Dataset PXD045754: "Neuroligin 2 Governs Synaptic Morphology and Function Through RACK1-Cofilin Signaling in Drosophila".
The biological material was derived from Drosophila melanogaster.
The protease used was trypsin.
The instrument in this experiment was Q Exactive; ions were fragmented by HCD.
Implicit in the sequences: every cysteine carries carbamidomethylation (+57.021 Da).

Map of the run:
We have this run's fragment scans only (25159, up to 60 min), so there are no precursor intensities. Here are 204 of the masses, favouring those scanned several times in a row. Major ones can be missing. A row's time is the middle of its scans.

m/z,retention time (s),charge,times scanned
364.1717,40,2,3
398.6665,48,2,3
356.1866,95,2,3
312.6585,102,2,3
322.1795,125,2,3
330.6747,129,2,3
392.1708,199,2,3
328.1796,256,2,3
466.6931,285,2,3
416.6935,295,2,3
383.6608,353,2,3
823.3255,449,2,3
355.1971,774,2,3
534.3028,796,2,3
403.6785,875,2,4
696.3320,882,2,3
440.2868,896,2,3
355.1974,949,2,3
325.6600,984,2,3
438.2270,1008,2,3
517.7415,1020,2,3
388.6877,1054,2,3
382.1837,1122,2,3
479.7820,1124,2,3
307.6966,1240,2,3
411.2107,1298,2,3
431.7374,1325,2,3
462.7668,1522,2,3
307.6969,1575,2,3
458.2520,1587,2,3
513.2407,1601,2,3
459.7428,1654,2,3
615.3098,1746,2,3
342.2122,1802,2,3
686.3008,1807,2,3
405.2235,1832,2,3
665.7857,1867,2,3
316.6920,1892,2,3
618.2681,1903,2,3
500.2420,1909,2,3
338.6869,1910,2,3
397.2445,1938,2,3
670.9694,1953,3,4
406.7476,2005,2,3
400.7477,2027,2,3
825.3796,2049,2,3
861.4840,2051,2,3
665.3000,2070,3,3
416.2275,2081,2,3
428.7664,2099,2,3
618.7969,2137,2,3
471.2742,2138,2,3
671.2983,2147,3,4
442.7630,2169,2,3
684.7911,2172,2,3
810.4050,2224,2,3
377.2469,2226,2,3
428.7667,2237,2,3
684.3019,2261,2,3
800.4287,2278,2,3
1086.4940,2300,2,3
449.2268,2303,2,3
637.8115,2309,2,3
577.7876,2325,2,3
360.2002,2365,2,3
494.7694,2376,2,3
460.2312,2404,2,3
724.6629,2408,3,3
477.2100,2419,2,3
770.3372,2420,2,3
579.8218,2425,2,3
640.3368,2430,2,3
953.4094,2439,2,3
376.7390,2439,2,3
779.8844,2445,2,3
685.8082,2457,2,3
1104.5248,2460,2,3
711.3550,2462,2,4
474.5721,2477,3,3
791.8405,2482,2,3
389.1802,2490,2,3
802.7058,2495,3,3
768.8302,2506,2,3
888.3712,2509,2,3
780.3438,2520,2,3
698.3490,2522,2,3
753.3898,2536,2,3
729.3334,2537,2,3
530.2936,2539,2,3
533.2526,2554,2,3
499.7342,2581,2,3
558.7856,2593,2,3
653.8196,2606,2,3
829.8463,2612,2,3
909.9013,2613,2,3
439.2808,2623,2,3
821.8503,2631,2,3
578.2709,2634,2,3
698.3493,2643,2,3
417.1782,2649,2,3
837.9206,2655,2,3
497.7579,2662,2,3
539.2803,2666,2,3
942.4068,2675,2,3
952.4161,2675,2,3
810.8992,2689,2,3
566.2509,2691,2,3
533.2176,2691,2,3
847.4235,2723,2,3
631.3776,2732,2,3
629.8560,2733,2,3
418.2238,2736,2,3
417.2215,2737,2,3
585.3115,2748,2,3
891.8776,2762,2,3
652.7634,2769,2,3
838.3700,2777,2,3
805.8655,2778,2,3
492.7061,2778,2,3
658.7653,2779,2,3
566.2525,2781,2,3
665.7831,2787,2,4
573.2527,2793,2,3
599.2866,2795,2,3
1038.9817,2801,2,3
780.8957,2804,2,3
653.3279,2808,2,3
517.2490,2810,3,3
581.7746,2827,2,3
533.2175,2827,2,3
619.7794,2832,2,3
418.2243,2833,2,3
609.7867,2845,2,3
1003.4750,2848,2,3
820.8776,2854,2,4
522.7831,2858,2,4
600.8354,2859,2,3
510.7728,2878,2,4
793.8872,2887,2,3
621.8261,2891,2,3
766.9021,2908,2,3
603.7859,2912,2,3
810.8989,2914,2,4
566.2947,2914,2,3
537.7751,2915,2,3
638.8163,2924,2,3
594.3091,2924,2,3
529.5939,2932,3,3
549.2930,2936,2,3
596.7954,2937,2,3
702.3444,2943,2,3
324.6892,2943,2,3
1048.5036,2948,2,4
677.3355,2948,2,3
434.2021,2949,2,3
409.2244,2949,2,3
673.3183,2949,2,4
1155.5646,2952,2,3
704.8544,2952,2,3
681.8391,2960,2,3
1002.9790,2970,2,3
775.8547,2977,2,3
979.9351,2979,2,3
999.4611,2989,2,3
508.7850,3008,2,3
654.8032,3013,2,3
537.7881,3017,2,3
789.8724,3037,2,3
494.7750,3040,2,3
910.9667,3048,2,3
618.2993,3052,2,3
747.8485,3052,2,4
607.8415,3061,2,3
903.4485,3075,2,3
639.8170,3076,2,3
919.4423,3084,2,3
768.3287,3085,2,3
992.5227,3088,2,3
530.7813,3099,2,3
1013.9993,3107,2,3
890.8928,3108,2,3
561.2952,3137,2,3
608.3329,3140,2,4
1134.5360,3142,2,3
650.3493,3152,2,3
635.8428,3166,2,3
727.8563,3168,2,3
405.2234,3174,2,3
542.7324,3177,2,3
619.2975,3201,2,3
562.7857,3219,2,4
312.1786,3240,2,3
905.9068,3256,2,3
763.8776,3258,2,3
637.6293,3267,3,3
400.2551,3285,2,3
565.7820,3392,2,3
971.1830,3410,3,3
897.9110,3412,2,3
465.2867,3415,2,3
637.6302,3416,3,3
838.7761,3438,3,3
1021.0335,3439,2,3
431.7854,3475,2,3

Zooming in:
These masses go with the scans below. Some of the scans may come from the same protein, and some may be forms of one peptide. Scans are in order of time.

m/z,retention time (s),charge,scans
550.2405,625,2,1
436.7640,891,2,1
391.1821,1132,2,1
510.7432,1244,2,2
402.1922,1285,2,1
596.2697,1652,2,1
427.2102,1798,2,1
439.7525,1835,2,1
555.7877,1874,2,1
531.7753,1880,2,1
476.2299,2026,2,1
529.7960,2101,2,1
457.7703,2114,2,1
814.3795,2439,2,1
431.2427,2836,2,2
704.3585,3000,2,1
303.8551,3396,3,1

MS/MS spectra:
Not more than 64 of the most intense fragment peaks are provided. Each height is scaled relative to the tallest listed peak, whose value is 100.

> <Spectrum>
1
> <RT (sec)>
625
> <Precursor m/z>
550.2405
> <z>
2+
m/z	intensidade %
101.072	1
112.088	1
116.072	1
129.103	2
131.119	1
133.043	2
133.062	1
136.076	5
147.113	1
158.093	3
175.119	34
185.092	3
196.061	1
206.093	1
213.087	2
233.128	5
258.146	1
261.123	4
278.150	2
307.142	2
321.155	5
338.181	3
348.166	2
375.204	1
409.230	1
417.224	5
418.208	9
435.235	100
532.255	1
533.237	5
Ions assigned: immonium Q = 101.072, immonium R-NH3 = 112.088, immonium C(cam) = 133.043, y1-NH3 = 158.093, y1 = 175.119, y3 = 409.230
Leading candidate: ICQECPHR
P(correct): 0.90
Other possibilities: none close

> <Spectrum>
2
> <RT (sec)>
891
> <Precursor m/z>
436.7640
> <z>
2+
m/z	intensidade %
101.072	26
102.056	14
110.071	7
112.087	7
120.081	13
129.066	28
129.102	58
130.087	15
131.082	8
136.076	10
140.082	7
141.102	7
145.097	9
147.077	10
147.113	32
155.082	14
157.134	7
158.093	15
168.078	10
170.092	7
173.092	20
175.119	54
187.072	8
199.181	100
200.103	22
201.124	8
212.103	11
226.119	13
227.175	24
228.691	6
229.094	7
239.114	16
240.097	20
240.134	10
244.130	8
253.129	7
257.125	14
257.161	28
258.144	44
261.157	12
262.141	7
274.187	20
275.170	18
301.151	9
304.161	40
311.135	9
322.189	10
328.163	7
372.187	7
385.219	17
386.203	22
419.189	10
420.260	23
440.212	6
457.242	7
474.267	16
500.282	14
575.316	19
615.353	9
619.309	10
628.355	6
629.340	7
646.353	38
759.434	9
Ions assigned: immonium Q = 101.072, y1-H2O = 129.102, y1-NH3 = 130.087, y1 = 147.113, a2 = 199.181, int(ATA-H2O) = 226.119, b2 = 227.175, int(ATA) = 244.130, y2-H2O = 257.161, y2-NH3 = 258.144, y2 = 275.170, int(TAQ) = 301.151, int(AQQ) = 328.163, int(ATAQ) = 372.187, y3-H2O = 385.219, y3-NH3 = 386.203, y4-NH3 = 457.242, y4 = 474.267, y5 = 575.316, y6 = 646.353, y7 = 759.434
Leading candidate: ILATAQQK
P(correct): 0.99
Other possibilities: none close

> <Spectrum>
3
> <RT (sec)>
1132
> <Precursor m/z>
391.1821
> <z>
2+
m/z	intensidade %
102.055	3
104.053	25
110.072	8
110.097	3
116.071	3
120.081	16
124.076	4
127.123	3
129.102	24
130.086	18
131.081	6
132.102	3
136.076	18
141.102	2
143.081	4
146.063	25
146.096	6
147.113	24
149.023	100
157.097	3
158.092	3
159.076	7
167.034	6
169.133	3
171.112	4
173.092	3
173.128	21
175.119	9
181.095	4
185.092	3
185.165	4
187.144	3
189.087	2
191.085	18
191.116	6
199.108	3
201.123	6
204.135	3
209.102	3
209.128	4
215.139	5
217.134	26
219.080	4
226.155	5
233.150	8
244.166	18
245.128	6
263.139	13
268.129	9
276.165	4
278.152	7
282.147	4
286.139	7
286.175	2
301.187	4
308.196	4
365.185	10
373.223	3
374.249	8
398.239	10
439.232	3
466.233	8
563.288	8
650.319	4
Ions assigned: immonium M = 104.053, y1-H2O = 129.102, y1-NH3 = 130.086, y1 = 147.113, a2 = 191.085, b2 = 219.080, int(SPT-H2O) = 268.129, y2 = 278.152, y5^2 = 282.147, int(SPT) = 286.139, y3 = 365.185, y4 = 466.233, y5 = 563.288, y6 = 650.319
Leading candidate: MSPTSMK
P(correct): 0.99
Other possibilities: none close

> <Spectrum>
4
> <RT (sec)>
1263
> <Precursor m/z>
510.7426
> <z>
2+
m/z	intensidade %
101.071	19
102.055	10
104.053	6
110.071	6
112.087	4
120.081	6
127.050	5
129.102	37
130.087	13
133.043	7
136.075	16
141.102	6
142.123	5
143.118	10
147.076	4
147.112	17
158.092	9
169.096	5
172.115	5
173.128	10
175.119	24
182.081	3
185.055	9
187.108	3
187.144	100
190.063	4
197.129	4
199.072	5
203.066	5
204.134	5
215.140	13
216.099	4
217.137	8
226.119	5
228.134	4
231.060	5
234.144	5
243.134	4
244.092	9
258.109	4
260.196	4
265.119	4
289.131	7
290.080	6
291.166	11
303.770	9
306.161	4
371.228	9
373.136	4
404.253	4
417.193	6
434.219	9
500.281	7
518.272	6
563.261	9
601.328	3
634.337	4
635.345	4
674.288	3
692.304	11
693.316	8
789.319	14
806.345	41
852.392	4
Ions assigned: immonium Q = 101.071, immonium E = 102.055, immonium M = 104.053, immonium R-NH3 = 112.087, y1-NH3 = 158.092, y1 = 175.119, a2 = 187.144, b2-H2O = 197.129, b2 = 215.140, int(NE-CO) = 216.099, int(LN) = 228.134, int(NE) = 244.092, int(EQ) = 258.109, y2-NH3 = 289.131, y2 = 306.161, int(NEE) = 373.136, y3-NH3 = 417.193, y3 = 434.219, y4 = 563.261, y5-H2O = 674.288, y5 = 692.304, y6-NH3 = 789.319, y6 = 806.345
Leading candidate: TLNEEQMR
P(correct): 0.99
Other possibilities: none close

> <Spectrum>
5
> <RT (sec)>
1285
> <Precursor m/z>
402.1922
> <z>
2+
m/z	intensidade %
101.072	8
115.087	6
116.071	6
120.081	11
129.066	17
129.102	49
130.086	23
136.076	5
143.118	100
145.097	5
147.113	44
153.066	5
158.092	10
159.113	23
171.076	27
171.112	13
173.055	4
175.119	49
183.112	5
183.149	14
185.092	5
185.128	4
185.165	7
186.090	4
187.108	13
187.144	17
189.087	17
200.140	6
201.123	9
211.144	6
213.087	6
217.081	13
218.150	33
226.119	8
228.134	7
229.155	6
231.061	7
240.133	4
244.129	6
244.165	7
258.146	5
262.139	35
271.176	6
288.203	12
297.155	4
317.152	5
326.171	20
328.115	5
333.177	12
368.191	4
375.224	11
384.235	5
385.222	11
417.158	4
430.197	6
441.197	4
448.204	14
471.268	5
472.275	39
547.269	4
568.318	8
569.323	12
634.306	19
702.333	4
Ions assigned: y1-H2O = 129.102, y1-NH3 = 130.086, y1 = 147.113, a2 = 189.087, b2 = 217.081, y2-H2O = 244.129, y2 = 262.139, int(DPL) = 326.171, int(DDP) = 328.115, y3 = 375.224, int(DDPL) = 441.197, y4 = 472.275, y6 = 702.333
Leading candidate: TDDPLDK
P(correct): 0.99
Other possibilities: none close

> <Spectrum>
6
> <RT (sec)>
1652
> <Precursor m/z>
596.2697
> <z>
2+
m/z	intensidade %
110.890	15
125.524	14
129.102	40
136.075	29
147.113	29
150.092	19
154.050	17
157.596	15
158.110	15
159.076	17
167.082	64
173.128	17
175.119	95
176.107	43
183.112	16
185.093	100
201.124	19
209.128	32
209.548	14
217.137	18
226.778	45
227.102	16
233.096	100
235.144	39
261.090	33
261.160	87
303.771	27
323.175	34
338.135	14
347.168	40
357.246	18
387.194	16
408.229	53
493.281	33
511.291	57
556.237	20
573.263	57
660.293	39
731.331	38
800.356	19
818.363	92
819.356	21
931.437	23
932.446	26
Ions assigned: y1 = 175.119, a2 = 233.096, b2 = 261.090, y3 = 347.168, y5-NH3 = 556.237, y5 = 573.263, y6 = 660.293, y7 = 731.331, y8-H2O = 800.356, y8 = 818.363
Leading candidate: EMLSASPEGDR
P(correct): 0.99
Other possibilities: none close

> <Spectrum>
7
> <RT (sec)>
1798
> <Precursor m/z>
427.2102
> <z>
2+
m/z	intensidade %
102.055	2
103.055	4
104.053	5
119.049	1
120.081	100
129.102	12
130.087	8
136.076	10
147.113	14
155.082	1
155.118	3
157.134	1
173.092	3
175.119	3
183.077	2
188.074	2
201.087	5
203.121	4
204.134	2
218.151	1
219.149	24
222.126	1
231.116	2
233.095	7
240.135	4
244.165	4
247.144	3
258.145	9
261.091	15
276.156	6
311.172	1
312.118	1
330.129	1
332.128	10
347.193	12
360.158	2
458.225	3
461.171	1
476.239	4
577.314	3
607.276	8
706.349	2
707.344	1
Ions assigned: immonium E = 102.055, immonium M = 104.053, immonium F = 120.081, y1-H2O = 129.102, y1-NH3 = 130.087, y1 = 147.113, int(EA-CO) = 173.092, int(EA-H2O) = 183.077, int(EA) = 201.087, int(VM-CO) = 203.121, a2 = 219.149, int(VM) = 231.116, int(ME-CO) = 233.095, b2 = 247.144, y2-H2O = 258.145, int(ME) = 261.091, y2 = 276.156, int(EAE-H2O) = 312.118, int(EAE) = 330.129, int(MEA) = 332.128, y3 = 347.193, int(VME) = 360.158, y4-H2O = 458.225, int(MEAE) = 461.171, y4 = 476.239, y5 = 607.276, y6 = 706.349
Leading candidate: FVMEAEK
P(correct): 0.99
Other possibilities: none close

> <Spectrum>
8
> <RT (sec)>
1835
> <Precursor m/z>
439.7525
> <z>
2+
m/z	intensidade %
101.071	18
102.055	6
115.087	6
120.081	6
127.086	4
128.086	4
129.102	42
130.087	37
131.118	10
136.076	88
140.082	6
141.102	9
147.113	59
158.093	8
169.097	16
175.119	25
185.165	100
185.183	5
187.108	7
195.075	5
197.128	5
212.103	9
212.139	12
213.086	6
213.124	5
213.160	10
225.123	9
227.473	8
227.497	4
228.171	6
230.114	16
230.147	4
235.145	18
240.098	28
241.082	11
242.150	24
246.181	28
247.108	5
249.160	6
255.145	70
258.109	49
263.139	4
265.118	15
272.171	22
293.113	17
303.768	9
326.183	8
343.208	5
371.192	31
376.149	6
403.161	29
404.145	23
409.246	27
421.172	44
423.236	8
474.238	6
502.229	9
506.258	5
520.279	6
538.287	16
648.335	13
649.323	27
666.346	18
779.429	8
Ions assigned: immonium Q = 101.071, immonium E = 102.055, y1-H2O = 129.102, y1-NH3 = 130.087, immonium Y = 136.076, y1 = 147.113, a2 = 185.165, b2 = 213.160, y2-H2O = 228.171, y2 = 246.181, int(LQE) = 371.192, int(QEY-H2O) = 403.161, y3 = 409.246, int(QEY) = 421.172, y4-H2O = 520.279, y4 = 538.287, y5-H2O = 648.335, y5-NH3 = 649.323, y5 = 666.346, y6 = 779.429
Leading candidate: VLQEYVK
P(correct): 0.99
Other possibilities: none close

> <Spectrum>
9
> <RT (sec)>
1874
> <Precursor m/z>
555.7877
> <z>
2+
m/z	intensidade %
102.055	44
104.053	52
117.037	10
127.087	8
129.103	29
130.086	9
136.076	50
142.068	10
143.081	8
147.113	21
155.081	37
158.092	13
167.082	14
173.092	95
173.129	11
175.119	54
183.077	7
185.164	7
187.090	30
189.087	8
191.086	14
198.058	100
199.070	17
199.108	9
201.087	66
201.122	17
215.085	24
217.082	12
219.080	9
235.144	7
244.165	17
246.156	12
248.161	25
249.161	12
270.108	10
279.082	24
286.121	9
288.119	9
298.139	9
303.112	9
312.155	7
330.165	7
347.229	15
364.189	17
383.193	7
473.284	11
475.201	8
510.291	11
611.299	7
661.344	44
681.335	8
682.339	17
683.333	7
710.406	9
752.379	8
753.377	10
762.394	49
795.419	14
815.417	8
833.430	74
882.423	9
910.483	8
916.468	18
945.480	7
Ions assigned: immonium E = 102.055, y1-H2O = 129.103, y1-NH3 = 130.086, immonium Y = 136.076, y1 = 147.113, a2 = 173.092, b2-H2O = 183.077, b2 = 201.087, y2 = 248.161, int(AES-H2O) = 270.108, int(AES) = 288.119, int(ESL-H2O) = 312.155, int(ESL) = 330.165, y3 = 347.229, int(SLY) = 364.189, y4 = 510.291, y6 = 710.406, y8 = 910.483
Leading candidate: AEAESLYVTK
P(correct): 0.99
Other possibilities: none close

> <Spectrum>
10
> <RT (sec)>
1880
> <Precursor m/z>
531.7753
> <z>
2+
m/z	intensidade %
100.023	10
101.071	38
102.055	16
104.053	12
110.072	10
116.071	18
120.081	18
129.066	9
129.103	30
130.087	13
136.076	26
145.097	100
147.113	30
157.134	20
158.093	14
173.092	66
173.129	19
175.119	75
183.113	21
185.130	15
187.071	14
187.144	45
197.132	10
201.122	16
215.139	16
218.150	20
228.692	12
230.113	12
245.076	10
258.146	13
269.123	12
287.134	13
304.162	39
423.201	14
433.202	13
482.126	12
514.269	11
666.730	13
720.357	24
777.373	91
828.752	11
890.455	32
Ions assigned: immonium E = 102.055, a2 = 145.097, int(AL-CO) = 157.134, y1-NH3 = 158.093, b2 = 173.092, int(SL-CO) = 173.129, y1 = 175.119, int(SL-H2O) = 183.113, int(AL) = 185.130, int(SL) = 201.122, int(LGS) = 258.146, y2-NH3 = 287.134, y2 = 304.162, y3 = 433.202, y6 = 720.357, y7 = 777.373, y8 = 890.455
Leading candidate: TALGSSLEER
P(correct): 0.99
Other possibilities: none close

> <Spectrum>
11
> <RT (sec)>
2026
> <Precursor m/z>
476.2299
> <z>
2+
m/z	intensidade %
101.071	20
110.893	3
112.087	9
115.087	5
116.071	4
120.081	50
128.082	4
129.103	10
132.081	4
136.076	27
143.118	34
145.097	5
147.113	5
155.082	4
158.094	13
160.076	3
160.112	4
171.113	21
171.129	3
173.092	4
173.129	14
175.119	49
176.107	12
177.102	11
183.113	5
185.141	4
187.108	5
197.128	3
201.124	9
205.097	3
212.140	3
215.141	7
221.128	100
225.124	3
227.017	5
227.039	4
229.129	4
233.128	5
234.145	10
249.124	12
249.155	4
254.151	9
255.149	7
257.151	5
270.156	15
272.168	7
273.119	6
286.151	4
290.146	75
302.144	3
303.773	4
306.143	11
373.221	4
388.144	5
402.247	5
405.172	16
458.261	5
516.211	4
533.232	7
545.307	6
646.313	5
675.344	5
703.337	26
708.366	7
Ions assigned: immonium Q = 101.071, immonium R-NH3 = 112.087, immonium F = 120.081, int(GL-CO) = 143.118, y1-NH3 = 158.094, int(GL) = 171.113, y1 = 175.119, int(FG-CO) = 177.102, int(FG) = 205.097, a2 = 221.128, b2 = 249.124, y2-NH3 = 273.119, y2 = 290.146, b3 = 306.143, y3-NH3 = 388.144, y3 = 405.172, y4 = 533.232, y5 = 646.313, y6 = 703.337
Leading candidate: TFGLQN[Deamidated]DR
P(correct): 0.99
Other possibilities: none close

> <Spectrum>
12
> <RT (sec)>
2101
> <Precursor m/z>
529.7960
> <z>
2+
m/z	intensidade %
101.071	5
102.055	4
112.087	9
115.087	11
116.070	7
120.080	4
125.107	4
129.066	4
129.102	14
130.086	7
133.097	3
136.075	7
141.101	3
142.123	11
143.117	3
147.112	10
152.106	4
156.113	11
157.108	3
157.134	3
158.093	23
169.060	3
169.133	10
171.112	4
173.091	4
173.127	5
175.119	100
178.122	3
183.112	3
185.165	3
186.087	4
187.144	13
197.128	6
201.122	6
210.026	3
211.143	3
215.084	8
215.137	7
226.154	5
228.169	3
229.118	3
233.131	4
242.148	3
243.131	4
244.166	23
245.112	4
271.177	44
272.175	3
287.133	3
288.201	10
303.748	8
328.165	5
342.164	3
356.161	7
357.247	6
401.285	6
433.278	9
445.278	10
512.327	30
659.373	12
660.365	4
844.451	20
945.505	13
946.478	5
Ions assigned: immonium Q = 101.071, immonium E = 102.055, immonium R-NH3 = 112.087, y1-H2O = 157.108, y1-NH3 = 158.093, y1 = 175.119, int(GQ) = 186.087, a2 = 187.144, b2-H2O = 197.128, b2 = 215.137, int(EL) = 243.131, a3 = 244.166, y2-NH3 = 271.177, int(TGQ) = 287.133, y2 = 288.201, y3 = 401.285, y4-H2O = 512.327, y5 = 659.373, y7 = 844.451, y8 = 945.505
Leading candidate: LTGQEELIR
P(correct): 0.99
Other possibilities: none close

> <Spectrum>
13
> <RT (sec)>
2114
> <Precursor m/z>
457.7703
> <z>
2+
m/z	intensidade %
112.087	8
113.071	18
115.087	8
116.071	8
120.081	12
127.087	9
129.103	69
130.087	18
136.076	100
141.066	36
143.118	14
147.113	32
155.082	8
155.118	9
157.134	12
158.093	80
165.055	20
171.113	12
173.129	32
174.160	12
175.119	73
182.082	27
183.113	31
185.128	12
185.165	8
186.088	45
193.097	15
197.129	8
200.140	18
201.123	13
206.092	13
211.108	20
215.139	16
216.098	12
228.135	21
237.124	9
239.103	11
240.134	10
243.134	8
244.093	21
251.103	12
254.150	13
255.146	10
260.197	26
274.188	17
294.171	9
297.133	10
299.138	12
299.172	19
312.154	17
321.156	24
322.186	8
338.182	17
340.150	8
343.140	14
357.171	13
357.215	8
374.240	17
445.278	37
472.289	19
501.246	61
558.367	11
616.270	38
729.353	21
Ions assigned: y1-H2O = 129.103, y1-NH3 = 130.087, y1 = 147.113, a2 = 200.140, b2-NH3 = 211.108, b2 = 228.135, y2 = 260.197, b3-NH3 = 340.150, y3-NH3 = 357.215, y3 = 374.240, y4 = 445.278, y5 = 558.367
Leading candidate: LNEIANLK
P(correct): 0.99
Other possibilities: none close

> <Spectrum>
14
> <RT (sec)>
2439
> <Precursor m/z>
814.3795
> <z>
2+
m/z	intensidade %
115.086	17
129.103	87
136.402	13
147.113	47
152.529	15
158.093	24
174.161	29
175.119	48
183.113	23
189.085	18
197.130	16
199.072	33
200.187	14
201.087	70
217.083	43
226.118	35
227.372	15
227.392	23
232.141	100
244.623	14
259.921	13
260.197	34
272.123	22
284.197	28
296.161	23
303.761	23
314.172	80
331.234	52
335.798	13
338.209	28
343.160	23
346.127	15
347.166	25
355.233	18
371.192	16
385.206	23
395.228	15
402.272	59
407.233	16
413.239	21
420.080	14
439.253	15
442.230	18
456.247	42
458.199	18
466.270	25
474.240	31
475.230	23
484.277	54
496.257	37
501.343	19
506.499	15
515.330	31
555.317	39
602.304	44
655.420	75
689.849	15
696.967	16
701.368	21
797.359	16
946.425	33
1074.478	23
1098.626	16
Ions assigned: y1-NH3 = 158.093, y1 = 175.119, a2 = 197.130, y2 = 232.141, b3 = 338.209, b4-H2O = 407.233, y4 = 474.240, y5 = 602.304, y6 = 701.368, y9 = 1074.478
Leading candidate: [Gln->pyro-Glu]-QILSEEDEVQQNGR
P(correct): 0.99
Other possibilities: none close

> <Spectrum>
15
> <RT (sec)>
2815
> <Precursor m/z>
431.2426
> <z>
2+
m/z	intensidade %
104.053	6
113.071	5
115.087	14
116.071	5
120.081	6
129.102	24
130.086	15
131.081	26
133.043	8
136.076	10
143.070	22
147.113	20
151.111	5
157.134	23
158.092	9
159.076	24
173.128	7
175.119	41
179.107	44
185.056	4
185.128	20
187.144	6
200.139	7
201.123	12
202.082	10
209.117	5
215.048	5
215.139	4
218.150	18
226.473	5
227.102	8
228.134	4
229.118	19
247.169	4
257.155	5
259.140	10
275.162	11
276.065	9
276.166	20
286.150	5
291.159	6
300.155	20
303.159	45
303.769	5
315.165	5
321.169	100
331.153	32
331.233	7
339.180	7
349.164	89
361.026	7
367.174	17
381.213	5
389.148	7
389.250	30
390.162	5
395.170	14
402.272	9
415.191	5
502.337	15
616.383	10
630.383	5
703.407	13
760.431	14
Ions assigned: a2 = 131.081, y1-NH3 = 158.092, b2 = 159.076, y1 = 175.119, y2-NH3 = 259.140, y2 = 276.166, int(SNL) = 315.165, y3 = 389.250, y4 = 502.337, y5 = 616.383, y6 = 703.407, y7 = 760.431
Leading candidate: TGSNLITR
P(correct): 0.99
Other possibilities: none close

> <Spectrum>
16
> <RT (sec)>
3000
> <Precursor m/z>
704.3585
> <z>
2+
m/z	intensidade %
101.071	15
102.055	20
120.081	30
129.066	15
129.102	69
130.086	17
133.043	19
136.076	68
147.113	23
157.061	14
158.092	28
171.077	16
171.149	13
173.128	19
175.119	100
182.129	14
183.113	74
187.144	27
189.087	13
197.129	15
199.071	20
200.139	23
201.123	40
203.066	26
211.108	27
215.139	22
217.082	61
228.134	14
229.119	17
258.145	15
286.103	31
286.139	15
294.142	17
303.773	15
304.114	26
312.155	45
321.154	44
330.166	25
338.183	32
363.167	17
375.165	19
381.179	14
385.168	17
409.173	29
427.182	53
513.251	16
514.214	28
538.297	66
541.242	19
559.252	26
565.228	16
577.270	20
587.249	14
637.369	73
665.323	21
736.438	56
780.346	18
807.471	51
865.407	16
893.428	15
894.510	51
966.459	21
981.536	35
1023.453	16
Ions assigned: immonium Q = 101.071, immonium Y = 136.076, y1-NH3 = 158.092, int(VT-CO) = 173.128, y1 = 175.119, a2 = 183.113, int(TD-CO) = 189.087, int(TD-H2O) = 199.071, int(VT) = 201.123, int(DS) = 203.066, b2 = 211.108, int(TD) = 217.082, int(SAV) = 258.145, int(TDS-H2O) = 286.103, b3-H2O = 294.142, int(TDS) = 304.114, b3 = 312.155, y2-NH3 = 321.154, y2 = 338.183, b4-H2O = 409.173, b4 = 427.182, b5 = 514.214, y4 = 538.297, y5 = 637.369, y6 = 736.438, y7 = 807.471, y8 = 894.510, y9 = 981.536
Leading candidate: [Gln->pyro-Glu]-QVTDSSAVVSIYR
P(correct): 0.99
Other possibilities: none close

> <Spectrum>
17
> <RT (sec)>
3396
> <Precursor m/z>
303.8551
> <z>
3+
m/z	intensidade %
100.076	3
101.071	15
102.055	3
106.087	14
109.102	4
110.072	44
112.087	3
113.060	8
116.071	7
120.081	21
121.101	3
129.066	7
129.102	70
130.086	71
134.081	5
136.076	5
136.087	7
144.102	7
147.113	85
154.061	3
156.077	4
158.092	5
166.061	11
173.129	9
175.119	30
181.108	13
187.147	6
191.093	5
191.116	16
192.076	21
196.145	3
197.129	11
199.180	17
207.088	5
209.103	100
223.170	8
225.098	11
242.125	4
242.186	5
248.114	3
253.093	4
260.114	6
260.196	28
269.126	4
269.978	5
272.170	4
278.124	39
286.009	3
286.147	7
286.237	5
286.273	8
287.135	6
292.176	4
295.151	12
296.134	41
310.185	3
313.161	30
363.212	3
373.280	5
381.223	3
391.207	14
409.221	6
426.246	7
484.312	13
Ions assigned: immonium Q = 101.071, immonium H = 110.072, y1-H2O = 129.102, y1-NH3 = 130.086, y1 = 147.113, a2 = 181.108, b2-H2O = 191.093, int(HS-H2O) = 207.088, b2 = 209.103, int(HS) = 225.098, y2-H2O = 242.186, y2 = 260.196, b3-H2O = 278.124, b3 = 296.134, y3 = 373.280, a4 = 381.223, b4-H2O = 391.207, b4 = 409.221, y4-NH3 = 484.312
Leading candidate: AHSIQIIK
P(correct): 0.99
Other possibilities: none close

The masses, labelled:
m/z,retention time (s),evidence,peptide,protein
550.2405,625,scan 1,ICQECPHR,faf
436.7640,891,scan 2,ILATAQQK,Midasin (A8DYB0)
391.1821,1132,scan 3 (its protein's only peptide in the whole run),MSPTSMK,Hibch (rests on one peptide)
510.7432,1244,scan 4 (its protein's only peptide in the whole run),TLNEEQMR,Fitm2 (rests on one peptide)
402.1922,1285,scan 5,TDDPLDK,Naa15-16
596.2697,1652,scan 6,EMLSASPEGDR,faf
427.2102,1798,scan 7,FVMEAEK,Lsp1alpha
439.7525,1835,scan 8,VLQEYVK,faf
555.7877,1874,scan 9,AEAESLYVTK,Midasin (A8DYB0)
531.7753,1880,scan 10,TALGSSLEER,Midasin (A8DYB0)
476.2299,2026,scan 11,TFGLQN[Deamidated]DR,Lsp1alpha
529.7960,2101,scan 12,LTGQEELIR,faf
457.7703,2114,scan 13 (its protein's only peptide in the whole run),LNEIANLK,dokb (rests on one peptide)
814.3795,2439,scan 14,[Gln->pyro-Glu]-QILSEEDEVQQNGR,Acsl
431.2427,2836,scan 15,TGSNLITR,Lsp1alpha
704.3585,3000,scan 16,[Gln->pyro-Glu]-QVTDSSAVVSIYR,Naa15-16
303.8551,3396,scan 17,AHSIQIIK,RpL18A

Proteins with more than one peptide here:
- Scans 1, 6, 8 and 12: 4 peptides of Probable ubiquitin carboxyl-terminal hydrolase FAF (faf, P55824). These scans cover residues 394-402, 950-956, 1337-1347 and 1838-1845 of its 2778 residues.
- Scans 2, 9 and 10: 3 peptides of Midasin (Dmel\CG13185, A8DYB0). These scans cover residues 2783-2790, 3559-3568 and 3683-3692 of its 5526 residues.
- Scans 5 and 16: 2 peptides of N(Alpha)-acetyltransferase 15/16, isoform A (Naa15-16, Q9VWI2). These scans cover residues 269-281 and 655-661 of its 890 residues.
- Scans 7, 11 and 15: 3 peptides of Larval serum protein 1 alpha chain (Lsp1alpha, P11995). These scans cover residues 173-179, 342-349 and 649-656 of its 816 residues.